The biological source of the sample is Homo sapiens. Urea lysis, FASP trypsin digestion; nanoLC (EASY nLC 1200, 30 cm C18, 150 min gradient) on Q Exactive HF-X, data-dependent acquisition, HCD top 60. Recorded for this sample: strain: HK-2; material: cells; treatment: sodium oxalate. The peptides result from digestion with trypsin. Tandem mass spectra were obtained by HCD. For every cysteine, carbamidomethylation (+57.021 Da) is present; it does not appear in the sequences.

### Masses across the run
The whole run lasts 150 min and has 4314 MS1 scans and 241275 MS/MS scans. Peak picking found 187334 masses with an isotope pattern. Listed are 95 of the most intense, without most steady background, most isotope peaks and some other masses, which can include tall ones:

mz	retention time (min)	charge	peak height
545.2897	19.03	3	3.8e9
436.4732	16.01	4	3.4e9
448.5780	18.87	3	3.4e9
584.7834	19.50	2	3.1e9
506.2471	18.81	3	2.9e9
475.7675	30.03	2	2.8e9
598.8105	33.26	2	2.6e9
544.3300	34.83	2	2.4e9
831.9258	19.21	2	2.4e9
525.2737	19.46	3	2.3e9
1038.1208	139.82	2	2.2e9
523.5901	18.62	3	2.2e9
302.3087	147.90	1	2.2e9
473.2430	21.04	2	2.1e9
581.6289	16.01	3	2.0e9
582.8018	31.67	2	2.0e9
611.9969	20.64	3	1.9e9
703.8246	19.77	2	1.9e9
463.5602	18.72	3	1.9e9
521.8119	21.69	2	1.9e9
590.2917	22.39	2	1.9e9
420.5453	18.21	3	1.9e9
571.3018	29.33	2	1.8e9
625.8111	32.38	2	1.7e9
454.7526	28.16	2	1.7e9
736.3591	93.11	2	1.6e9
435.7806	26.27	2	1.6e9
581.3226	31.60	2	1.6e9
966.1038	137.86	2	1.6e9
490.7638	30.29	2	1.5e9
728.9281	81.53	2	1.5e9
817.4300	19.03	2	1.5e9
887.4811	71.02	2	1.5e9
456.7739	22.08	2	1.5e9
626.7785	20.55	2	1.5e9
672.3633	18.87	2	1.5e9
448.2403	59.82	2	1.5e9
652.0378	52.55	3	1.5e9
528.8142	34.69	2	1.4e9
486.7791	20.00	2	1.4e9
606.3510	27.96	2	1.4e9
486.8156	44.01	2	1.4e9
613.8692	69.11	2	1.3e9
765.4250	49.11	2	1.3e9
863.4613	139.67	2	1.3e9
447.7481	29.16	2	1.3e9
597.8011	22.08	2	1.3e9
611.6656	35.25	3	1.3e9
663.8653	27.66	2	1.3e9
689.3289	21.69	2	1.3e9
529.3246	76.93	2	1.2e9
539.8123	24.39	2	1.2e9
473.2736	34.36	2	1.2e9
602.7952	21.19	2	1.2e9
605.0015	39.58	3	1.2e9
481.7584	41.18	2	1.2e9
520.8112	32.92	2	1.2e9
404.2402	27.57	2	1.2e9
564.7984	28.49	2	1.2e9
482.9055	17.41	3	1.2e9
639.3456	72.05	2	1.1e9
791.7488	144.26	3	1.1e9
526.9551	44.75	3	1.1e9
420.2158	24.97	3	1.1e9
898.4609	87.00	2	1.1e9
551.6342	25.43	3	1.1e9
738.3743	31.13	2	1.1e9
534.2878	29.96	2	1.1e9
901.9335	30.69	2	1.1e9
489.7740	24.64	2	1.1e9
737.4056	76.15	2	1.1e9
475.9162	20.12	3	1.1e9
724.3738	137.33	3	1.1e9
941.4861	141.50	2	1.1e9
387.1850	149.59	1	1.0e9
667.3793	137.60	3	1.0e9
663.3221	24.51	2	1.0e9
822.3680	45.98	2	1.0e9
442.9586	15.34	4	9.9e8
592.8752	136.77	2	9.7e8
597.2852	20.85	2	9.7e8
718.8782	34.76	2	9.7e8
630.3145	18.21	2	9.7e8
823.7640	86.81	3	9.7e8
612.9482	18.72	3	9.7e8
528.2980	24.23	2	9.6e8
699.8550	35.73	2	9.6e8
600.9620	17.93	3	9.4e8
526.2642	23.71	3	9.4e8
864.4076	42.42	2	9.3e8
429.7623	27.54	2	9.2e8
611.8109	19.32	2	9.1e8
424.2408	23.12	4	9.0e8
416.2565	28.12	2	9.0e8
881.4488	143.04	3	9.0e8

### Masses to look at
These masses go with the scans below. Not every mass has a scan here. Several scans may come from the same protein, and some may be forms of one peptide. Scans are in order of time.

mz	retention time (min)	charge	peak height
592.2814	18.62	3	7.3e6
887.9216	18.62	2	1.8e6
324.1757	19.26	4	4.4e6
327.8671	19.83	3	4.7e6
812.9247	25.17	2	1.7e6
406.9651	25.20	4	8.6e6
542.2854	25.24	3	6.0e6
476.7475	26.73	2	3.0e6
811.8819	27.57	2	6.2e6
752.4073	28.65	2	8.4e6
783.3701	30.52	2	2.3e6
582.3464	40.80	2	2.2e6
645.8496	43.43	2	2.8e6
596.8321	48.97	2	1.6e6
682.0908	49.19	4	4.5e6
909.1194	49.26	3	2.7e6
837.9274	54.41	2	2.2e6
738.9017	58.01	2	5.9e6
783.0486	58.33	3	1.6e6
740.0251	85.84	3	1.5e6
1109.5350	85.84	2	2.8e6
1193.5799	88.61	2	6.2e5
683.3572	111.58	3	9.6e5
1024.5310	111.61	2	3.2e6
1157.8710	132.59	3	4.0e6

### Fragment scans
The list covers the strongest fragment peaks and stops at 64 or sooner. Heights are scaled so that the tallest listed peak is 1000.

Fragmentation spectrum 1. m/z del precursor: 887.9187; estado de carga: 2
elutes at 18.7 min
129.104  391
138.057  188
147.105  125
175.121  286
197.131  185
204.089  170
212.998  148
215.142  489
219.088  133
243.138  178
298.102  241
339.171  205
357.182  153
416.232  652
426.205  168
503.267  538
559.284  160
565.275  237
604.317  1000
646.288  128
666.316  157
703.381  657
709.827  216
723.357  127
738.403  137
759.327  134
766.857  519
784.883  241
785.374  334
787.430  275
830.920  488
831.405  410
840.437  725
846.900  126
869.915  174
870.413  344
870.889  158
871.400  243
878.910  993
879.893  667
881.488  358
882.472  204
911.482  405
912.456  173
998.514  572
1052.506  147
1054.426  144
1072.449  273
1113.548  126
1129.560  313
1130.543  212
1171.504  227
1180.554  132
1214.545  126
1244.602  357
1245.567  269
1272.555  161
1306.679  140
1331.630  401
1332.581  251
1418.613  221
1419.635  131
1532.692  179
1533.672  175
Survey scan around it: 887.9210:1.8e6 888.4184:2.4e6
Best hit: EINSSDMSAHVTSPSGR [confident]
Fragment matches: y1 175.121 | a2 215.142 | b2 243.138 | b3-H2O 339.171 | b3 357.182 | y4 416.232 | b4-H2O 426.205 | y5 503.267 | y11++ 565.275 | y6 604.317 | b6 646.288 | y13++ 666.316 | y7 703.381 | y14++ 709.827 | y15++ 766.857 | y8 840.437 | prec-H2O++ 878.910 | y9 911.482 | y10 998.514 | b10-H2O 1054.426 | b10 1072.449 | y11 1129.560 | b11 1171.504 | y12 1244.602 | b12 1272.555 | y13 1331.630 | y15 1532.692

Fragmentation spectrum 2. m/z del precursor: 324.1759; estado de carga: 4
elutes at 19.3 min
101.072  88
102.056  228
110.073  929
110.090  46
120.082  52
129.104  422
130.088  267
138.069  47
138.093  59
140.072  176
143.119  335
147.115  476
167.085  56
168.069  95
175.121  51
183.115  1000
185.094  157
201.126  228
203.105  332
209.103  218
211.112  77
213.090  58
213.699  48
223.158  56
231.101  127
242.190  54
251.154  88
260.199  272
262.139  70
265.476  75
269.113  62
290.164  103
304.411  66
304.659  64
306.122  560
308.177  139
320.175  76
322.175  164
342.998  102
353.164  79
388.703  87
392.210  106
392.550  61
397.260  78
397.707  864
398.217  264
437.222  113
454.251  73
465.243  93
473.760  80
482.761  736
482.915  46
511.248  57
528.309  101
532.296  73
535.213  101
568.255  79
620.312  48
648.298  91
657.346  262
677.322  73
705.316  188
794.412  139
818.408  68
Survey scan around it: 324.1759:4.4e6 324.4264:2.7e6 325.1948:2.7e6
Best hit: TEVGLHEMHIK [confident]
Fragment matches: imm(E) 102.056 | imm(H) 110.073 | y1-H2O 129.104 | y1-NH3 130.088 | y1 147.115 | a2 203.105 | b2-H2O 213.090 | int LH-CO 223.158 | b2 231.101 | y2-H2O 242.190 | int LH 251.154 | y2 260.199 | y6+++ 265.476 | int GLH 308.177 | y5-H2O++ 320.175 | y8+++ 322.175 | y6-H2O++ 388.703 | y3 397.260 | y6++ 397.707 | y10+++ 398.217 | int GLHE 437.222 | y7++ 454.251 | y8-H2O++ 473.760 | y8++ 482.761 | y4 528.309 | y9++ 532.296 | int HEMH 535.213 | y5 657.346 | y6 794.412

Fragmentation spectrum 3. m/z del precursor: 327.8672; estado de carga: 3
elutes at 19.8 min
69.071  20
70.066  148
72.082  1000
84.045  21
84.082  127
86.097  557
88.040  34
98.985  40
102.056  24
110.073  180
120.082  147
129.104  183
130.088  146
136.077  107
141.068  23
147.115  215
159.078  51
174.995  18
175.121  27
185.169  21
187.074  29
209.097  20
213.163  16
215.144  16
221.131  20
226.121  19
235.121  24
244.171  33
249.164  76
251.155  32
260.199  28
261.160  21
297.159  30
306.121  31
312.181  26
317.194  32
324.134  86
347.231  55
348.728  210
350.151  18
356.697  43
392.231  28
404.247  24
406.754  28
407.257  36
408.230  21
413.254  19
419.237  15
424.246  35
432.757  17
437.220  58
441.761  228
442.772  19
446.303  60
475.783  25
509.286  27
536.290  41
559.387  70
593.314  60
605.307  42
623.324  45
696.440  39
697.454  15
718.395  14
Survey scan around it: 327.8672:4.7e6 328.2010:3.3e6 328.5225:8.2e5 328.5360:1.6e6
Best hit: VGEHLVSIK [confident]
Fragment matches: imm(V) 72.082 | imm(E-H2O) 84.045 | imm(K-NH3) 84.082 | imm(L/I) 86.097 | imm(E) 102.056 | imm(H) 110.073 | a2 129.104 | y1-NH3 130.088 | y1 147.115 | int GE-CO 159.078 | int LV-CO 185.169 | int GE 187.074 | int LV 213.163 | y4-NH3++ 215.144 | int HL 251.155 | y2 260.199 | int GEH-H2O 306.121 | int GEH 324.134 | y3 347.231 | y6++ 348.728 | y7-H2O++ 404.247 | y7++ 413.254 | y8-H2O++ 432.757 | int GEHL 437.220 | y8++ 441.761 | y4 446.303 | b5 536.290 | y5 559.387 | y6 696.440

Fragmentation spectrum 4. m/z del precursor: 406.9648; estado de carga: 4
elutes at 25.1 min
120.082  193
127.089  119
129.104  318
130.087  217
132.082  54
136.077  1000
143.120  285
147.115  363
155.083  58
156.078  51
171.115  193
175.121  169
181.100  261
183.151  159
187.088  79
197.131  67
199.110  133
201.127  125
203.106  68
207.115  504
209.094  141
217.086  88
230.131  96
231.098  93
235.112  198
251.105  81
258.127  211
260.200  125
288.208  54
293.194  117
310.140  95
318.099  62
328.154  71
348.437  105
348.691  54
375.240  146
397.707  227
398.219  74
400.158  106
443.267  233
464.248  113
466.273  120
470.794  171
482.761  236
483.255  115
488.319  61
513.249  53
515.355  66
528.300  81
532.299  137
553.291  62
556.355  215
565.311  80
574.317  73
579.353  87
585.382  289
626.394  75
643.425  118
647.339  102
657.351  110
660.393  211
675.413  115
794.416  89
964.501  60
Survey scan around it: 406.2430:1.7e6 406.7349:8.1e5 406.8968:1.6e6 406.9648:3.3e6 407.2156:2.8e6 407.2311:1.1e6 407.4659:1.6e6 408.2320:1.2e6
Compared with scan 2, the neutral mass is about 331.16 Da heavier. The peaks in common include scan 2's y2, y4, y5, y6, y6++, y8++, y9++ and y10+++.
Best hit: YAPTEVGLHEMHIK [confident]
Fragment matches: y1-H2O 129.104 | y1-NH3 130.087 | imm(Y) 136.077 | y1 147.115 | a2 207.115 | b2 235.112 | y2 260.200 | int PTE 328.154 | y12++++ 348.437 | y12++++ isotope 348.691 | y6++ 397.707 | y10+++ 398.219 | y12+++ 464.248 | y8++ 482.761 | y4 528.300 | y9++ 532.299 | y11++ 647.339 | y5 657.351 | y6 794.416 | y8 964.501

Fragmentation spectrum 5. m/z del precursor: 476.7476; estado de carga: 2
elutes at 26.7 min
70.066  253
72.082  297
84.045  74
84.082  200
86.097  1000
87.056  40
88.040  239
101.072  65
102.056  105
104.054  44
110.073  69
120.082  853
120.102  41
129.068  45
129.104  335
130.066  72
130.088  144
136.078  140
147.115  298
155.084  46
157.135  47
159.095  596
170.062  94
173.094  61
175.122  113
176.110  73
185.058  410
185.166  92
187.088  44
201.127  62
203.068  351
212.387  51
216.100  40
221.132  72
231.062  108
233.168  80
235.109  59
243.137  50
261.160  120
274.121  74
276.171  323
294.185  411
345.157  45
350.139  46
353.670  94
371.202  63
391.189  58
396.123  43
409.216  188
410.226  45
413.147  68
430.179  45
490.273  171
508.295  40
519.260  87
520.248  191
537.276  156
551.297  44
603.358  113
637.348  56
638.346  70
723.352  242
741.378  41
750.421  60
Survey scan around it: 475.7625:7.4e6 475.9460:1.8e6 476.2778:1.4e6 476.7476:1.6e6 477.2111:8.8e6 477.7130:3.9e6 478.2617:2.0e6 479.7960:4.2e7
Best hit: SDFIVDTR [fairly confident]
Fragment matches: imm(V) 72.082 | imm(L/I) 86.097 | imm(D) 88.040 | imm(F) 120.082 | y1 175.122 | b2-H2O 185.058 | b2 203.068 | y2 276.171 | b3 350.139 | y3 391.189 | y4 490.273 | y5 603.358 | y6 750.421

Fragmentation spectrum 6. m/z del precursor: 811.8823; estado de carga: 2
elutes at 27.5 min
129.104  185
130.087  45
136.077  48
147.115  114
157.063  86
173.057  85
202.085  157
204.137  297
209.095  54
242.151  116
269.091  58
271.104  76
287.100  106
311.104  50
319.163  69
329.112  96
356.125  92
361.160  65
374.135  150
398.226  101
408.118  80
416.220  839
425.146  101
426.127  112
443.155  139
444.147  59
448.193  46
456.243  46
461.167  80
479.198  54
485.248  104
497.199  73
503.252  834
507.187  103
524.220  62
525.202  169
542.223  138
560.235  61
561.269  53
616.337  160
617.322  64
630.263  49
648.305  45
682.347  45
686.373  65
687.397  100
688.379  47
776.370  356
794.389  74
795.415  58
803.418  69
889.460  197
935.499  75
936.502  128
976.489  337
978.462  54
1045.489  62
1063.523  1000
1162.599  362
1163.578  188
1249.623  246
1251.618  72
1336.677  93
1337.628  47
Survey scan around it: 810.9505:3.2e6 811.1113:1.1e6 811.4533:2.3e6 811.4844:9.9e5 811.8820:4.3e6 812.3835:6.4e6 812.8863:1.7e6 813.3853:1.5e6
Best hit: GDNSSVSSLCISPDGK [confident]
Fragment matches: y1-H2O 129.104 | y1-NH3 130.087 | y1 147.115 | b2 173.057 | int NS 202.085 | y2 204.137 | b3-H2O 269.091 | b3 287.100 | y3 319.163 | b4-H2O 356.125 | int SLC 361.160 | b4 374.135 | y4 416.220 | b5-H2O 443.155 | int SSLC 448.193 | b5 461.167 | y5 503.252 | b6-H2O 542.223 | b6 560.235 | y6 616.337 | y7 776.370 | y8 889.460 | y9 976.489 | y10 1063.523 | y11 1162.599 | y12 1249.623

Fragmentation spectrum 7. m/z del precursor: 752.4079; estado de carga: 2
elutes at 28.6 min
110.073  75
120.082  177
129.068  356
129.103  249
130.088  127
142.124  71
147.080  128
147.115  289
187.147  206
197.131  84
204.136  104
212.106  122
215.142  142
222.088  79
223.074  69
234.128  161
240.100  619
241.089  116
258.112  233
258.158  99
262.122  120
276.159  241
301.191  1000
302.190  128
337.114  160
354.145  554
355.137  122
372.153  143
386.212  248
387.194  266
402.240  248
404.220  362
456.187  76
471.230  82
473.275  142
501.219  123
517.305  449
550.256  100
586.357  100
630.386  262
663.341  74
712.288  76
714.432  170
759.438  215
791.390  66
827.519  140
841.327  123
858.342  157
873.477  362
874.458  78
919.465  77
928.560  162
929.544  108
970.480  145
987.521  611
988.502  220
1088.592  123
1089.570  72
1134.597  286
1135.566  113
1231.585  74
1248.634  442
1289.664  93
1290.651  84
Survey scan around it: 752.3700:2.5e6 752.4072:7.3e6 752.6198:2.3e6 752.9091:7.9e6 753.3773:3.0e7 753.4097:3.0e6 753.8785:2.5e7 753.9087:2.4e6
Best hit: LTSNCTIQIATPGK [confident]
Fragment matches: y1-H2O 129.103 | y1-NH3 130.088 | y1 147.115 | a2 187.147 | b2-H2O 197.131 | y2 204.136 | b2 215.142 | y3 301.191 | y4 402.240 | y5 473.275 | y6 586.357 | y7 714.432 | y8 827.519 | y9 928.560 | y10 1088.592 | y12 1289.664

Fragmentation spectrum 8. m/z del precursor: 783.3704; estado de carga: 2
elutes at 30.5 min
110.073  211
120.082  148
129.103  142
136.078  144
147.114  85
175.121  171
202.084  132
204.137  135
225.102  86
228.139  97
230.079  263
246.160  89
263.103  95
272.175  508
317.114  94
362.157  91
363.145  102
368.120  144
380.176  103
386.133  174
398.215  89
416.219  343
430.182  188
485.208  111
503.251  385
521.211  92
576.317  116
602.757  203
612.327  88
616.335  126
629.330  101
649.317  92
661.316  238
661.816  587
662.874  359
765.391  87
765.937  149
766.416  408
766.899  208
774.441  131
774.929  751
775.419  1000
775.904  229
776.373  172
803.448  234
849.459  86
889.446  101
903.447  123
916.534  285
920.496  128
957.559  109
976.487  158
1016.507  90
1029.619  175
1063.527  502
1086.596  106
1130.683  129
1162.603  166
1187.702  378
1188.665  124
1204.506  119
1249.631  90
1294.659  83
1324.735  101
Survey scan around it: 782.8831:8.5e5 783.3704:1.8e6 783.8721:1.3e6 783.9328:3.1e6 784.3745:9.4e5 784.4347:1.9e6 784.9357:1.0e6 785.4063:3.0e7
Compared with scan 6, this peptide measures about 57.02 Da lighter. The peaks in common include that scan's y5, y6, y7, y8, y9, y10, y11 and y12. Moved by the same mass: that scan's b3 to 230.079 (b2 here), b4 to 317.114 (b3 here).
Best hit: DNSSVSSLCISPDGK [confident]
Fragment matches: y1-H2O 129.103 | y1 147.114 | a2 202.084 | y2 204.137 | b2 230.079 | b3 317.114 | y7-NH3++ 380.176 | b4-H2O 386.133 | y4 416.219 | b5-H2O 485.208 | y5 503.251 | y6 616.335 | y7 776.373 | y8 889.446 | y9 976.487 | y10 1063.527 | y11 1162.603 | y12 1249.631

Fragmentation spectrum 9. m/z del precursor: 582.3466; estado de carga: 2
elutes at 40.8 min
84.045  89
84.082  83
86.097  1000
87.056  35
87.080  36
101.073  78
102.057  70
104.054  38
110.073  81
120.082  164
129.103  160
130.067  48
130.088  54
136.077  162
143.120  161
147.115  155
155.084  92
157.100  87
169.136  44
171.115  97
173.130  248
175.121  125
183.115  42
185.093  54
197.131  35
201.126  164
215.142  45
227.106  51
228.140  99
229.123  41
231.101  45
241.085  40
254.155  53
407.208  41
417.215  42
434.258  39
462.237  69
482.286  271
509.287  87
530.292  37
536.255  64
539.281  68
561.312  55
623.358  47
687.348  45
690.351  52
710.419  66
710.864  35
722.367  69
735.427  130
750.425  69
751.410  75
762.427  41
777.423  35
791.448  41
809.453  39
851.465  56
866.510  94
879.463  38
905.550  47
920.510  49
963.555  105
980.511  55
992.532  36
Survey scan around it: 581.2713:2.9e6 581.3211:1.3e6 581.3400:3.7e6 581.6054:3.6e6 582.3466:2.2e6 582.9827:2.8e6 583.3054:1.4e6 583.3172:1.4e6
Best hit: TVPGVYIVSTK [confident]
Fragment matches: imm(K-NH3) 84.082 | imm(L/I) 86.097 | y1-H2O 129.103 | y1-NH3 130.088 | imm(Y) 136.077 | y1 147.115 | int PG 155.084 | int GV 157.100 | int VP-CO 169.136 | a2 173.130 | b2-H2O 183.115 | int VP 197.131 | b2 201.126 | int VPG 254.155 | int PGVY 417.215 | y9++ 482.286 | y6 710.419 | y8 866.510 | y9 963.555

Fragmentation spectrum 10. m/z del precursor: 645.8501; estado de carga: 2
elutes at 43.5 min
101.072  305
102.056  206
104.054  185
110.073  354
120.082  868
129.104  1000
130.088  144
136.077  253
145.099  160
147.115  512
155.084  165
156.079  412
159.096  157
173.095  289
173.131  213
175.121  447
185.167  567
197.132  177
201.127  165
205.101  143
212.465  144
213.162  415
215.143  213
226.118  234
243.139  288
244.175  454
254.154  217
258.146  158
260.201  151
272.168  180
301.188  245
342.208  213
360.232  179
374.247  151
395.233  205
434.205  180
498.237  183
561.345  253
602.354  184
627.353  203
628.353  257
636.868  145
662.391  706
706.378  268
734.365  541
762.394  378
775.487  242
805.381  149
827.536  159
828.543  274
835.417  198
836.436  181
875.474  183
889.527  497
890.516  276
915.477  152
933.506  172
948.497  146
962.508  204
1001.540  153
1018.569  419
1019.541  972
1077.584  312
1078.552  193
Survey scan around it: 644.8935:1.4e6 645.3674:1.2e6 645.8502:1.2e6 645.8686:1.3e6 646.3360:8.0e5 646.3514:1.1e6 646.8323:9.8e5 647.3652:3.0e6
Best hit: ATVGSICDLNLK [fairly confident]
Fragment matches: y1-H2O 129.104 | y1-NH3 130.088 | a2 145.099 | y1 147.115 | b2-H2O 155.084 | b2 173.095 | b3-H2O 254.154 | y2 260.201 | b3 272.168 | y3 374.247 | y5 602.354 | y6 762.394 | y7 875.474 | y8 962.508 | y9-H2O 1001.540 | y9 1019.541

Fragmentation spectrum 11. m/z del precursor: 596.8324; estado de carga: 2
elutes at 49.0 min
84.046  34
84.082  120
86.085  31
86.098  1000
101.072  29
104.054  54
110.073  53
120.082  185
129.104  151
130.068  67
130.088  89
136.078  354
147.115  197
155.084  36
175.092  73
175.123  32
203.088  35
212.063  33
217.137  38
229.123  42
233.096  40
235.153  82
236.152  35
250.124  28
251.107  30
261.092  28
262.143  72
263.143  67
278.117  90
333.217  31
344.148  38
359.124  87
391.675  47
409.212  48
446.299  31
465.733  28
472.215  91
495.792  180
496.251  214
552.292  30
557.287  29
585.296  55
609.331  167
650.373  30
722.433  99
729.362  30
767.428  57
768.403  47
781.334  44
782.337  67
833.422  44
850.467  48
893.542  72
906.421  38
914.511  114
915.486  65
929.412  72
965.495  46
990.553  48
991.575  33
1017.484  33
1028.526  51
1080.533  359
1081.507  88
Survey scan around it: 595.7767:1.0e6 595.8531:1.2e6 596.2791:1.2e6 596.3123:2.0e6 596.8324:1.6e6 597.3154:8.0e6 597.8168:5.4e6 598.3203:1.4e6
Best hit: MAPGNYLISVK [tentative]
Fragment matches: imm(K-NH3) 84.082 | imm(L/I) 86.098 | imm(M) 104.054 | y1-H2O 129.104 | y1-NH3 130.088 | imm(Y) 136.078 | y1 147.115 | a2 175.092 | b2 203.088 | y3 333.217 | y4 446.299 | y9++ 495.792 | y9 990.553 | b10-H2O 1028.526

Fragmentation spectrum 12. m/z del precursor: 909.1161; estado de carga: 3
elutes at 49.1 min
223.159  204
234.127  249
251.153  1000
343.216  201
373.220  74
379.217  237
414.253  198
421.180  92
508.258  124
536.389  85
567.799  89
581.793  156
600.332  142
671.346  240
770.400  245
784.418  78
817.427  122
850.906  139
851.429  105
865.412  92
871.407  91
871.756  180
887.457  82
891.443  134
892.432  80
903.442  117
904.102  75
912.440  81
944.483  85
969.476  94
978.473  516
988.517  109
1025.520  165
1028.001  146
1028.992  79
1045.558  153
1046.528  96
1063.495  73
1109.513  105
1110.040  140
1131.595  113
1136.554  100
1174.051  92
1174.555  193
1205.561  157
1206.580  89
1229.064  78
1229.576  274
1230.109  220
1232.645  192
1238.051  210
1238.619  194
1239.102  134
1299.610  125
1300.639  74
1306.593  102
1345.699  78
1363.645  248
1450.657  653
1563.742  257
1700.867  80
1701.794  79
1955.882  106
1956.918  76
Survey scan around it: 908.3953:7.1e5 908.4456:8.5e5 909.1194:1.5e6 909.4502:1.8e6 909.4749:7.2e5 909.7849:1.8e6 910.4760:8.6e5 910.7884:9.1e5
Best hit: LHQEYVPSAHLSGTCTCLAWAPAR [confident]
Fragment matches: a2 223.159 | b2 251.153 | y3 343.216 | b3 379.217 | y4 414.253 | b4 508.258 | b10++ 581.793 | y5 600.332 | b6 770.400 | y15++ 850.906 | prec-NH3+++ 903.442 | y8 944.483 | y18-H2O++ 969.476 | y18++ 978.473 | b9 1025.520 | y19++ 1028.001 | b19++ 1063.495 | y20++ 1109.513 | y21++ 1174.051 | y21++ isotope 1174.555 | y10 1205.561 | y22-H2O++ 1229.064 | y22-NH3++ 1229.576 | y11 1306.593 | y12 1363.645 | y13 1450.657 | y14 1563.742

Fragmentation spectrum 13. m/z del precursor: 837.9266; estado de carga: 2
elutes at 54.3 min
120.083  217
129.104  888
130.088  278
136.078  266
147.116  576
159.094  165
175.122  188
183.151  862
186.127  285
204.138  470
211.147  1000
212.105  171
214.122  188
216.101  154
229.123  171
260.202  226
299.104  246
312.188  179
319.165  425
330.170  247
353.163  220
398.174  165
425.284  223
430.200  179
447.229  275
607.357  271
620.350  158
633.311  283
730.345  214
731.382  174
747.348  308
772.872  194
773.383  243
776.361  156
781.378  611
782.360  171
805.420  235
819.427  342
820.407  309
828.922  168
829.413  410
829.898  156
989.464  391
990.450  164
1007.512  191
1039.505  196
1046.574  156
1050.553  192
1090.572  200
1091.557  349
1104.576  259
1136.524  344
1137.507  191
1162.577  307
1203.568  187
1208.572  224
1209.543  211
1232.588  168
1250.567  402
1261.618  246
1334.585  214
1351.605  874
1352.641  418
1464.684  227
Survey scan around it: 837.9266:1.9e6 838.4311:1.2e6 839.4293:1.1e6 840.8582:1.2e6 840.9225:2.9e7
Best hit: LPITNFNQNWQDGK [confident]
Fragment matches: imm(F) 120.083 | y1-H2O 129.104 | y1-NH3 130.088 | y1 147.116 | imm(W) 159.094 | a2 183.151 | y2-H2O 186.127 | y2 204.138 | b2 211.147 | int TN 216.101 | y3 319.165 | b4 425.284 | y4-NH3 430.200 | y4 447.229 | y5 633.311 | y6 747.348 | y13-NH3++ 772.872 | y13++ 781.378 | prec-H2O++ 828.922 | prec-NH3++ 829.413 | y8 989.464 | y9 1136.524 | y10 1250.567 | y11-NH3 1334.585 | y11 1351.605 | y12 1464.684

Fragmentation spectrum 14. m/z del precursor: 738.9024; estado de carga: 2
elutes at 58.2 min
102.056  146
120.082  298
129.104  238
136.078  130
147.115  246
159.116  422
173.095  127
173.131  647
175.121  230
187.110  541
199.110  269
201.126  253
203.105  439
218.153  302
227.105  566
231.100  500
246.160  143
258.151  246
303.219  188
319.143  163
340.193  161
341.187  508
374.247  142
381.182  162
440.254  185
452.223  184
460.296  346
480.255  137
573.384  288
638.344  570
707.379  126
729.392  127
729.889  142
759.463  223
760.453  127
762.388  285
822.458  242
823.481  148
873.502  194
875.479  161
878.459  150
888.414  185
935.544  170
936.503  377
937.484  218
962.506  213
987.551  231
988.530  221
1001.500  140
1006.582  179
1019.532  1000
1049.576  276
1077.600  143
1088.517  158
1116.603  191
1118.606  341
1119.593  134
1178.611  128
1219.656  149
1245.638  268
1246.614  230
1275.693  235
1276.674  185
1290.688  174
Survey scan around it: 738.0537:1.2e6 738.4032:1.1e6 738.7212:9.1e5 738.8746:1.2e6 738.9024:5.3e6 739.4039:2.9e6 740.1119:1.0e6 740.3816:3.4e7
Relative to scan 10, this peptide measures about 186.10 Da heavier. The peaks in common include scan 10's y1, y3, y6, y7, y8 and y9.
Best hit: SVATVGSICDLNLK [confident]
Fragment matches: y1-H2O 129.104 | y1 147.115 | a2 159.116 | b2 187.110 | b3 258.151 | b4-H2O 341.187 | y3 374.247 | b5-H2O 440.254 | prec-H2O++ 729.889 | y6 762.388 | y7 875.479 | y8 962.506 | y9 1019.532 | y10 1118.606 | y11 1219.656 | y12 1290.688

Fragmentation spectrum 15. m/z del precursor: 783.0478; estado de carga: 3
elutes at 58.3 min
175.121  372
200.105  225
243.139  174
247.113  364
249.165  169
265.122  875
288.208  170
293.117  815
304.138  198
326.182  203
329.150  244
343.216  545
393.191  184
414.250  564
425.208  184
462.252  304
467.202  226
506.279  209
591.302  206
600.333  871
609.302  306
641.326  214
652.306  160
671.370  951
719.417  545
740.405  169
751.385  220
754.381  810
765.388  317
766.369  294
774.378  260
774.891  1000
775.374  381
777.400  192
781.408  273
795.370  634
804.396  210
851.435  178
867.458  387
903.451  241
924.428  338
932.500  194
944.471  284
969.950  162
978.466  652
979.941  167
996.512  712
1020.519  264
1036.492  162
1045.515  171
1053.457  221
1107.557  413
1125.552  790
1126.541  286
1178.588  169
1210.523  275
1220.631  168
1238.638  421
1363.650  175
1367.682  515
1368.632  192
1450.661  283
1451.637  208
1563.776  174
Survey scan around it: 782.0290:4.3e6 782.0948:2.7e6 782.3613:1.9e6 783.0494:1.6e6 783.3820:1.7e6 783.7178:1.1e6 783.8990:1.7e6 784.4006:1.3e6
Against scan 12, the neutral mass is about 378.20 Da lighter. Recurring here: scan 12's y3, y4, y5, y8, y12, y13, y14 and y18++.
Best hit: EYVPSAHLSGTCTCLAWAPAR [confident]
Fragment matches: y1 175.121 | a2 265.122 | b2 293.117 | y3-NH3 326.182 | y3 343.216 | int PSAH 393.191 | y4 414.250 | int PSAHL 506.279 | y5 600.333 | y6 671.370 | b7-H2O 766.369 | y8 944.471 | y18-NH3++ 969.950 | y18++ 978.466 | y9 1045.515 | y12 1363.650 | y13 1450.661 | y14 1563.776

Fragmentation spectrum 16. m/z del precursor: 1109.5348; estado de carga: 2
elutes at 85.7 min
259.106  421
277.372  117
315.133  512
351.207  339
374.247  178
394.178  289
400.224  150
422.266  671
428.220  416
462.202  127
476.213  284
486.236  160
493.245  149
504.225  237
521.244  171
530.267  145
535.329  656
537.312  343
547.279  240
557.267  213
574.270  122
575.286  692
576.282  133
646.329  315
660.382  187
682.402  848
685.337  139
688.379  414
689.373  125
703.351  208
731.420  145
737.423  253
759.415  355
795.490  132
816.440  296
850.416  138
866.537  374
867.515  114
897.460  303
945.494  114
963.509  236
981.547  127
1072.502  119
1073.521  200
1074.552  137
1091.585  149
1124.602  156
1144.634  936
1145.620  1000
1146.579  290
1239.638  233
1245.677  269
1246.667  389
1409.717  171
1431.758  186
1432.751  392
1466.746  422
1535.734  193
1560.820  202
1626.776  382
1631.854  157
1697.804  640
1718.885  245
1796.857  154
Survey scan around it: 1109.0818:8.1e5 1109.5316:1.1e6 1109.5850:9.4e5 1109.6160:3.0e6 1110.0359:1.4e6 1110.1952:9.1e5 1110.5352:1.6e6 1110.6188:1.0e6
Best hit: SGNYVACGGLDNICSIYNLK [fairly confident]
Fragment matches: b3 259.106 | y3 374.247 | a5 493.245 | b5 521.244 | y4 537.312 | b6-H2O 574.270 | y6 737.423 | y7 897.460 | y9 1124.602 | y10 1239.638 | y12 1409.717 | y13 1466.746 | y14 1626.776 | y15 1697.804 | y16 1796.857

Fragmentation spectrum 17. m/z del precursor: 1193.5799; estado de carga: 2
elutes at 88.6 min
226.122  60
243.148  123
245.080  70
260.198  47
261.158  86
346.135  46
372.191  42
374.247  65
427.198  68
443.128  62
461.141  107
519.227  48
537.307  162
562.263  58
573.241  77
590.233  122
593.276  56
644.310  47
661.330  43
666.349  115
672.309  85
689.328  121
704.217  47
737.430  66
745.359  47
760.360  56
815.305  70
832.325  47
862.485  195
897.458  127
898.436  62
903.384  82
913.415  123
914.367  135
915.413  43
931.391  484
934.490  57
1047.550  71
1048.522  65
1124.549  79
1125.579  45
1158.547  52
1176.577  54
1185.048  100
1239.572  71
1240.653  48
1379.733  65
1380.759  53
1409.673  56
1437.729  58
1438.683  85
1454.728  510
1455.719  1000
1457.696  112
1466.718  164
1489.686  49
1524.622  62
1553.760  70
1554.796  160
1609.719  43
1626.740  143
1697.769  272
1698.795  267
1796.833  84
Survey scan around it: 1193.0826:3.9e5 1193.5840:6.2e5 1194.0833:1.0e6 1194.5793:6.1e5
Against scan 16, this peptide measures about 168.09 Da heavier. Shared peaks include scan 16's y3, y4, y6, y7, y13, y15 and y16. Shifted by that mass: that scan's b3 to 427.198 (b5 here), b5 to 689.328 (b7 here).
Best hit: APSGNYVACGGLDNICSIYNLK [fairly confident]
Fragment matches: y2 260.198 | y3 374.247 | b5 427.198 | y4 537.307 | b6-NH3 573.241 | a7 661.330 | b7-NH3 672.309 | b7 689.328 | y6 737.430 | b8 760.360 | y7 897.458 | b9-NH3 903.384 | prec-NH3++ 1185.048 | y13 1466.718 | b15 1489.686 | y14-NH3 1609.719 | y14 1626.740 | y15 1697.769 | y16 1796.833

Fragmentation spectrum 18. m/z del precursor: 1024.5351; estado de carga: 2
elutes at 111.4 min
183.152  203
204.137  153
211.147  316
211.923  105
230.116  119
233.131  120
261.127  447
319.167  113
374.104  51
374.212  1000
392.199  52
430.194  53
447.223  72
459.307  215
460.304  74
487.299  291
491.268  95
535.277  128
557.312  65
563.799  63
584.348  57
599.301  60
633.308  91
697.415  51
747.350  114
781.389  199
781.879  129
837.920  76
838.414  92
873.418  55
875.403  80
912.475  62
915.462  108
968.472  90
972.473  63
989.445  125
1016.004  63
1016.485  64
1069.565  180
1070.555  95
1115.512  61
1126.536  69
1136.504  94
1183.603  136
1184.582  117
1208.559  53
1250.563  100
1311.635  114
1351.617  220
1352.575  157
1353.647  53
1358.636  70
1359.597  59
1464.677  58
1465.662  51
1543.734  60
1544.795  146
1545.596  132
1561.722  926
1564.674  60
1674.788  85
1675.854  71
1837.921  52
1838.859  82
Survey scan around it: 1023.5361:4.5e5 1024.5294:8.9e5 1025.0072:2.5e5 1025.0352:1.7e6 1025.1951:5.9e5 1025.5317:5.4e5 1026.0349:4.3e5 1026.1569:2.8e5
Compared with scan 13, this peptide measures about 373.22 Da heavier. Shared peaks include scan 13's y5, y6, y8, y9, y10, y11, y12 and y13++.
Best hit: IPYLPITNFNQNWQDGK [confident]
Fragment matches: a2 183.152 | y2 204.137 | b2 211.147 | int PY-CO 233.131 | int PY 261.127 | y3 319.167 | b3 374.212 | y4-NH3 430.194 | y4 447.223 | b4 487.299 | b5 584.348 | y5 633.308 | b6 697.415 | y6 747.350 | y13++ 781.389 | y14++ 837.920 | y7 875.403 | y8 989.445 | prec-NH3++ 1016.004 | y9 1136.504 | y10 1250.563 | y11 1351.617 | y12 1464.677 | y13-H2O 1543.734 | y13 1561.722 | y15 1837.921

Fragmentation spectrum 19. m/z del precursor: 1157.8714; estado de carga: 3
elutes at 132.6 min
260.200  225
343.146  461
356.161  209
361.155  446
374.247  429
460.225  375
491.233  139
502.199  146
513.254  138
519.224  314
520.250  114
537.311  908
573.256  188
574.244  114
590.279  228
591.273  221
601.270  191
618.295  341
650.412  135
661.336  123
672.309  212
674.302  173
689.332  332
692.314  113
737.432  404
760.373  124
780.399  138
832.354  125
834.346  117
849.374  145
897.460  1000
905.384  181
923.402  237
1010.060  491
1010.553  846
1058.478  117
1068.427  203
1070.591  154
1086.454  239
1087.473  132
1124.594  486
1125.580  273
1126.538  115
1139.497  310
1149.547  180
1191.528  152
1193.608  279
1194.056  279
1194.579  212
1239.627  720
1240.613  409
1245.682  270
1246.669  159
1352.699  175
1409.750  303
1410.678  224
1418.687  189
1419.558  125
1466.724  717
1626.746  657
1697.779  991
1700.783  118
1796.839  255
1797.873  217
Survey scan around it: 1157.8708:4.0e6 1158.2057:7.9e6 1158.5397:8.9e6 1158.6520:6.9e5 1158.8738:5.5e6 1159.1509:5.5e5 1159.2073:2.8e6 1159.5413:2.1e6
Relative to scan 17, this peptide measures about 1085.45 Da heavier. Recurring here: that scan's y3, y4, y6, y7, y13, y14, y15 and y16.
Best hit: SSWVMTCAYAPSGNYVACGGLDNICSIYNLK [confident]
Fragment matches: y2 260.200 | b3-H2O 343.146 | int PSGN 356.161 | b3 361.155 | y3 374.247 | b4 460.225 | int PSGNY 519.224 | y4 537.311 | b5-H2O 573.256 | b5 591.273 | int PSGNYV 618.295 | b6-H2O 674.302 | b6 692.314 | y6 737.432 | b7-H2O 834.346 | y7 897.460 | b8-H2O 905.384 | b8 923.402 | y8 1010.553 | b9-H2O 1068.427 | b9 1086.454 | y9 1124.594 | b10-H2O 1139.497 | y21-NH3++ 1149.547 | y10 1239.627 | y11 1352.699 | y12 1409.750 | y13 1466.724 | y14 1626.746 | y15 1697.779 | y16 1796.839

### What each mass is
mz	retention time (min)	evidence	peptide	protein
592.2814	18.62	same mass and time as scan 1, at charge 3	EINSSDMSAHVTSPSGR	FLNB
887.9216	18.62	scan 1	EINSSDMSAHVTSPSGR	FLNB
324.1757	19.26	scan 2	TEVGLHEMHIK	FLNB
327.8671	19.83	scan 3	VGEHLVSIK	FLNB
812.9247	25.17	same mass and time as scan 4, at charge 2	YAPTEVGLHEMHIK	FLNB
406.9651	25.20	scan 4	YAPTEVGLHEMHIK	FLNB
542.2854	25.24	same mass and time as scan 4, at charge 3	YAPTEVGLHEMHIK	FLNB
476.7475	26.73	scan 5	SDFIVDTR	FLNB
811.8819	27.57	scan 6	GDNSSVSSLCISPDGK	WDR43
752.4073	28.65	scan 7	LTSNCTIQIATPGK	WDR43
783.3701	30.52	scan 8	DNSSVSSLCISPDGK	WDR43
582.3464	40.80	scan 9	TVPGVYIVSTK	FLNB
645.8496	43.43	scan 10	ATVGSICDLNLK	FLNB
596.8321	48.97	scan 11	MAPGNYLISVK (uncertain)	FLNB, if the peptide is right
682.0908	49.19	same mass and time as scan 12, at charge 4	LHQEYVPSAHLSGTCTCLAWAPAR	WDR43
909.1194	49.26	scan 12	LHQEYVPSAHLSGTCTCLAWAPAR	WDR43
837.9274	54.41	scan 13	LPITNFNQNWQDGK	FLNB
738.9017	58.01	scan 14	SVATVGSICDLNLK	FLNB
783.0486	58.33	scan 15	EYVPSAHLSGTCTCLAWAPAR	WDR43
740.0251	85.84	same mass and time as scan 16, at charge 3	SGNYVACGGLDNICSIYNLK	GNB1 (or a close relative)
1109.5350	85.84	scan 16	SGNYVACGGLDNICSIYNLK	GNB1 (or a close relative)
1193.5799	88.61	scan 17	APSGNYVACGGLDNICSIYNLK	GNB1 (or a close relative)
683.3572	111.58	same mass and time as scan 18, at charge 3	IPYLPITNFNQNWQDGK	FLNB
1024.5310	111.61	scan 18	IPYLPITNFNQNWQDGK	FLNB
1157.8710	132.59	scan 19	SSWVMTCAYAPSGNYVACGGLDNICSIYNLK	GNB1 (or a close relative)

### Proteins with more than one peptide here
- Scans 1, 2, 3, 4, 5, 9, 10, 13, 14 and 18: 10 peptides of Filamin-B (FLNB, O75369). These scans cover residues 153-169, 1788-1801, 1971-1979, 2021-2028, 2064-2074, 2107-2120 and 2123-2139 of its 2602 residues. Scan 11 may belong here too.
- Scans 6, 7, 8, 12 and 15: 5 peptides of WD repeat-containing protein 43 (WDR43, Q15061). These scans cover residues 48-71, 166-181 and 311-324 of its 677 residues.
- Scans 16, 17 and 19: 3 peptides of Guanine nucleotide-binding protein G(I)/G(S)/G(T) subunit beta-1 (GNB1, P62873). These scans cover residues 97-127 of its 340 residues. Each could also come from a close relative.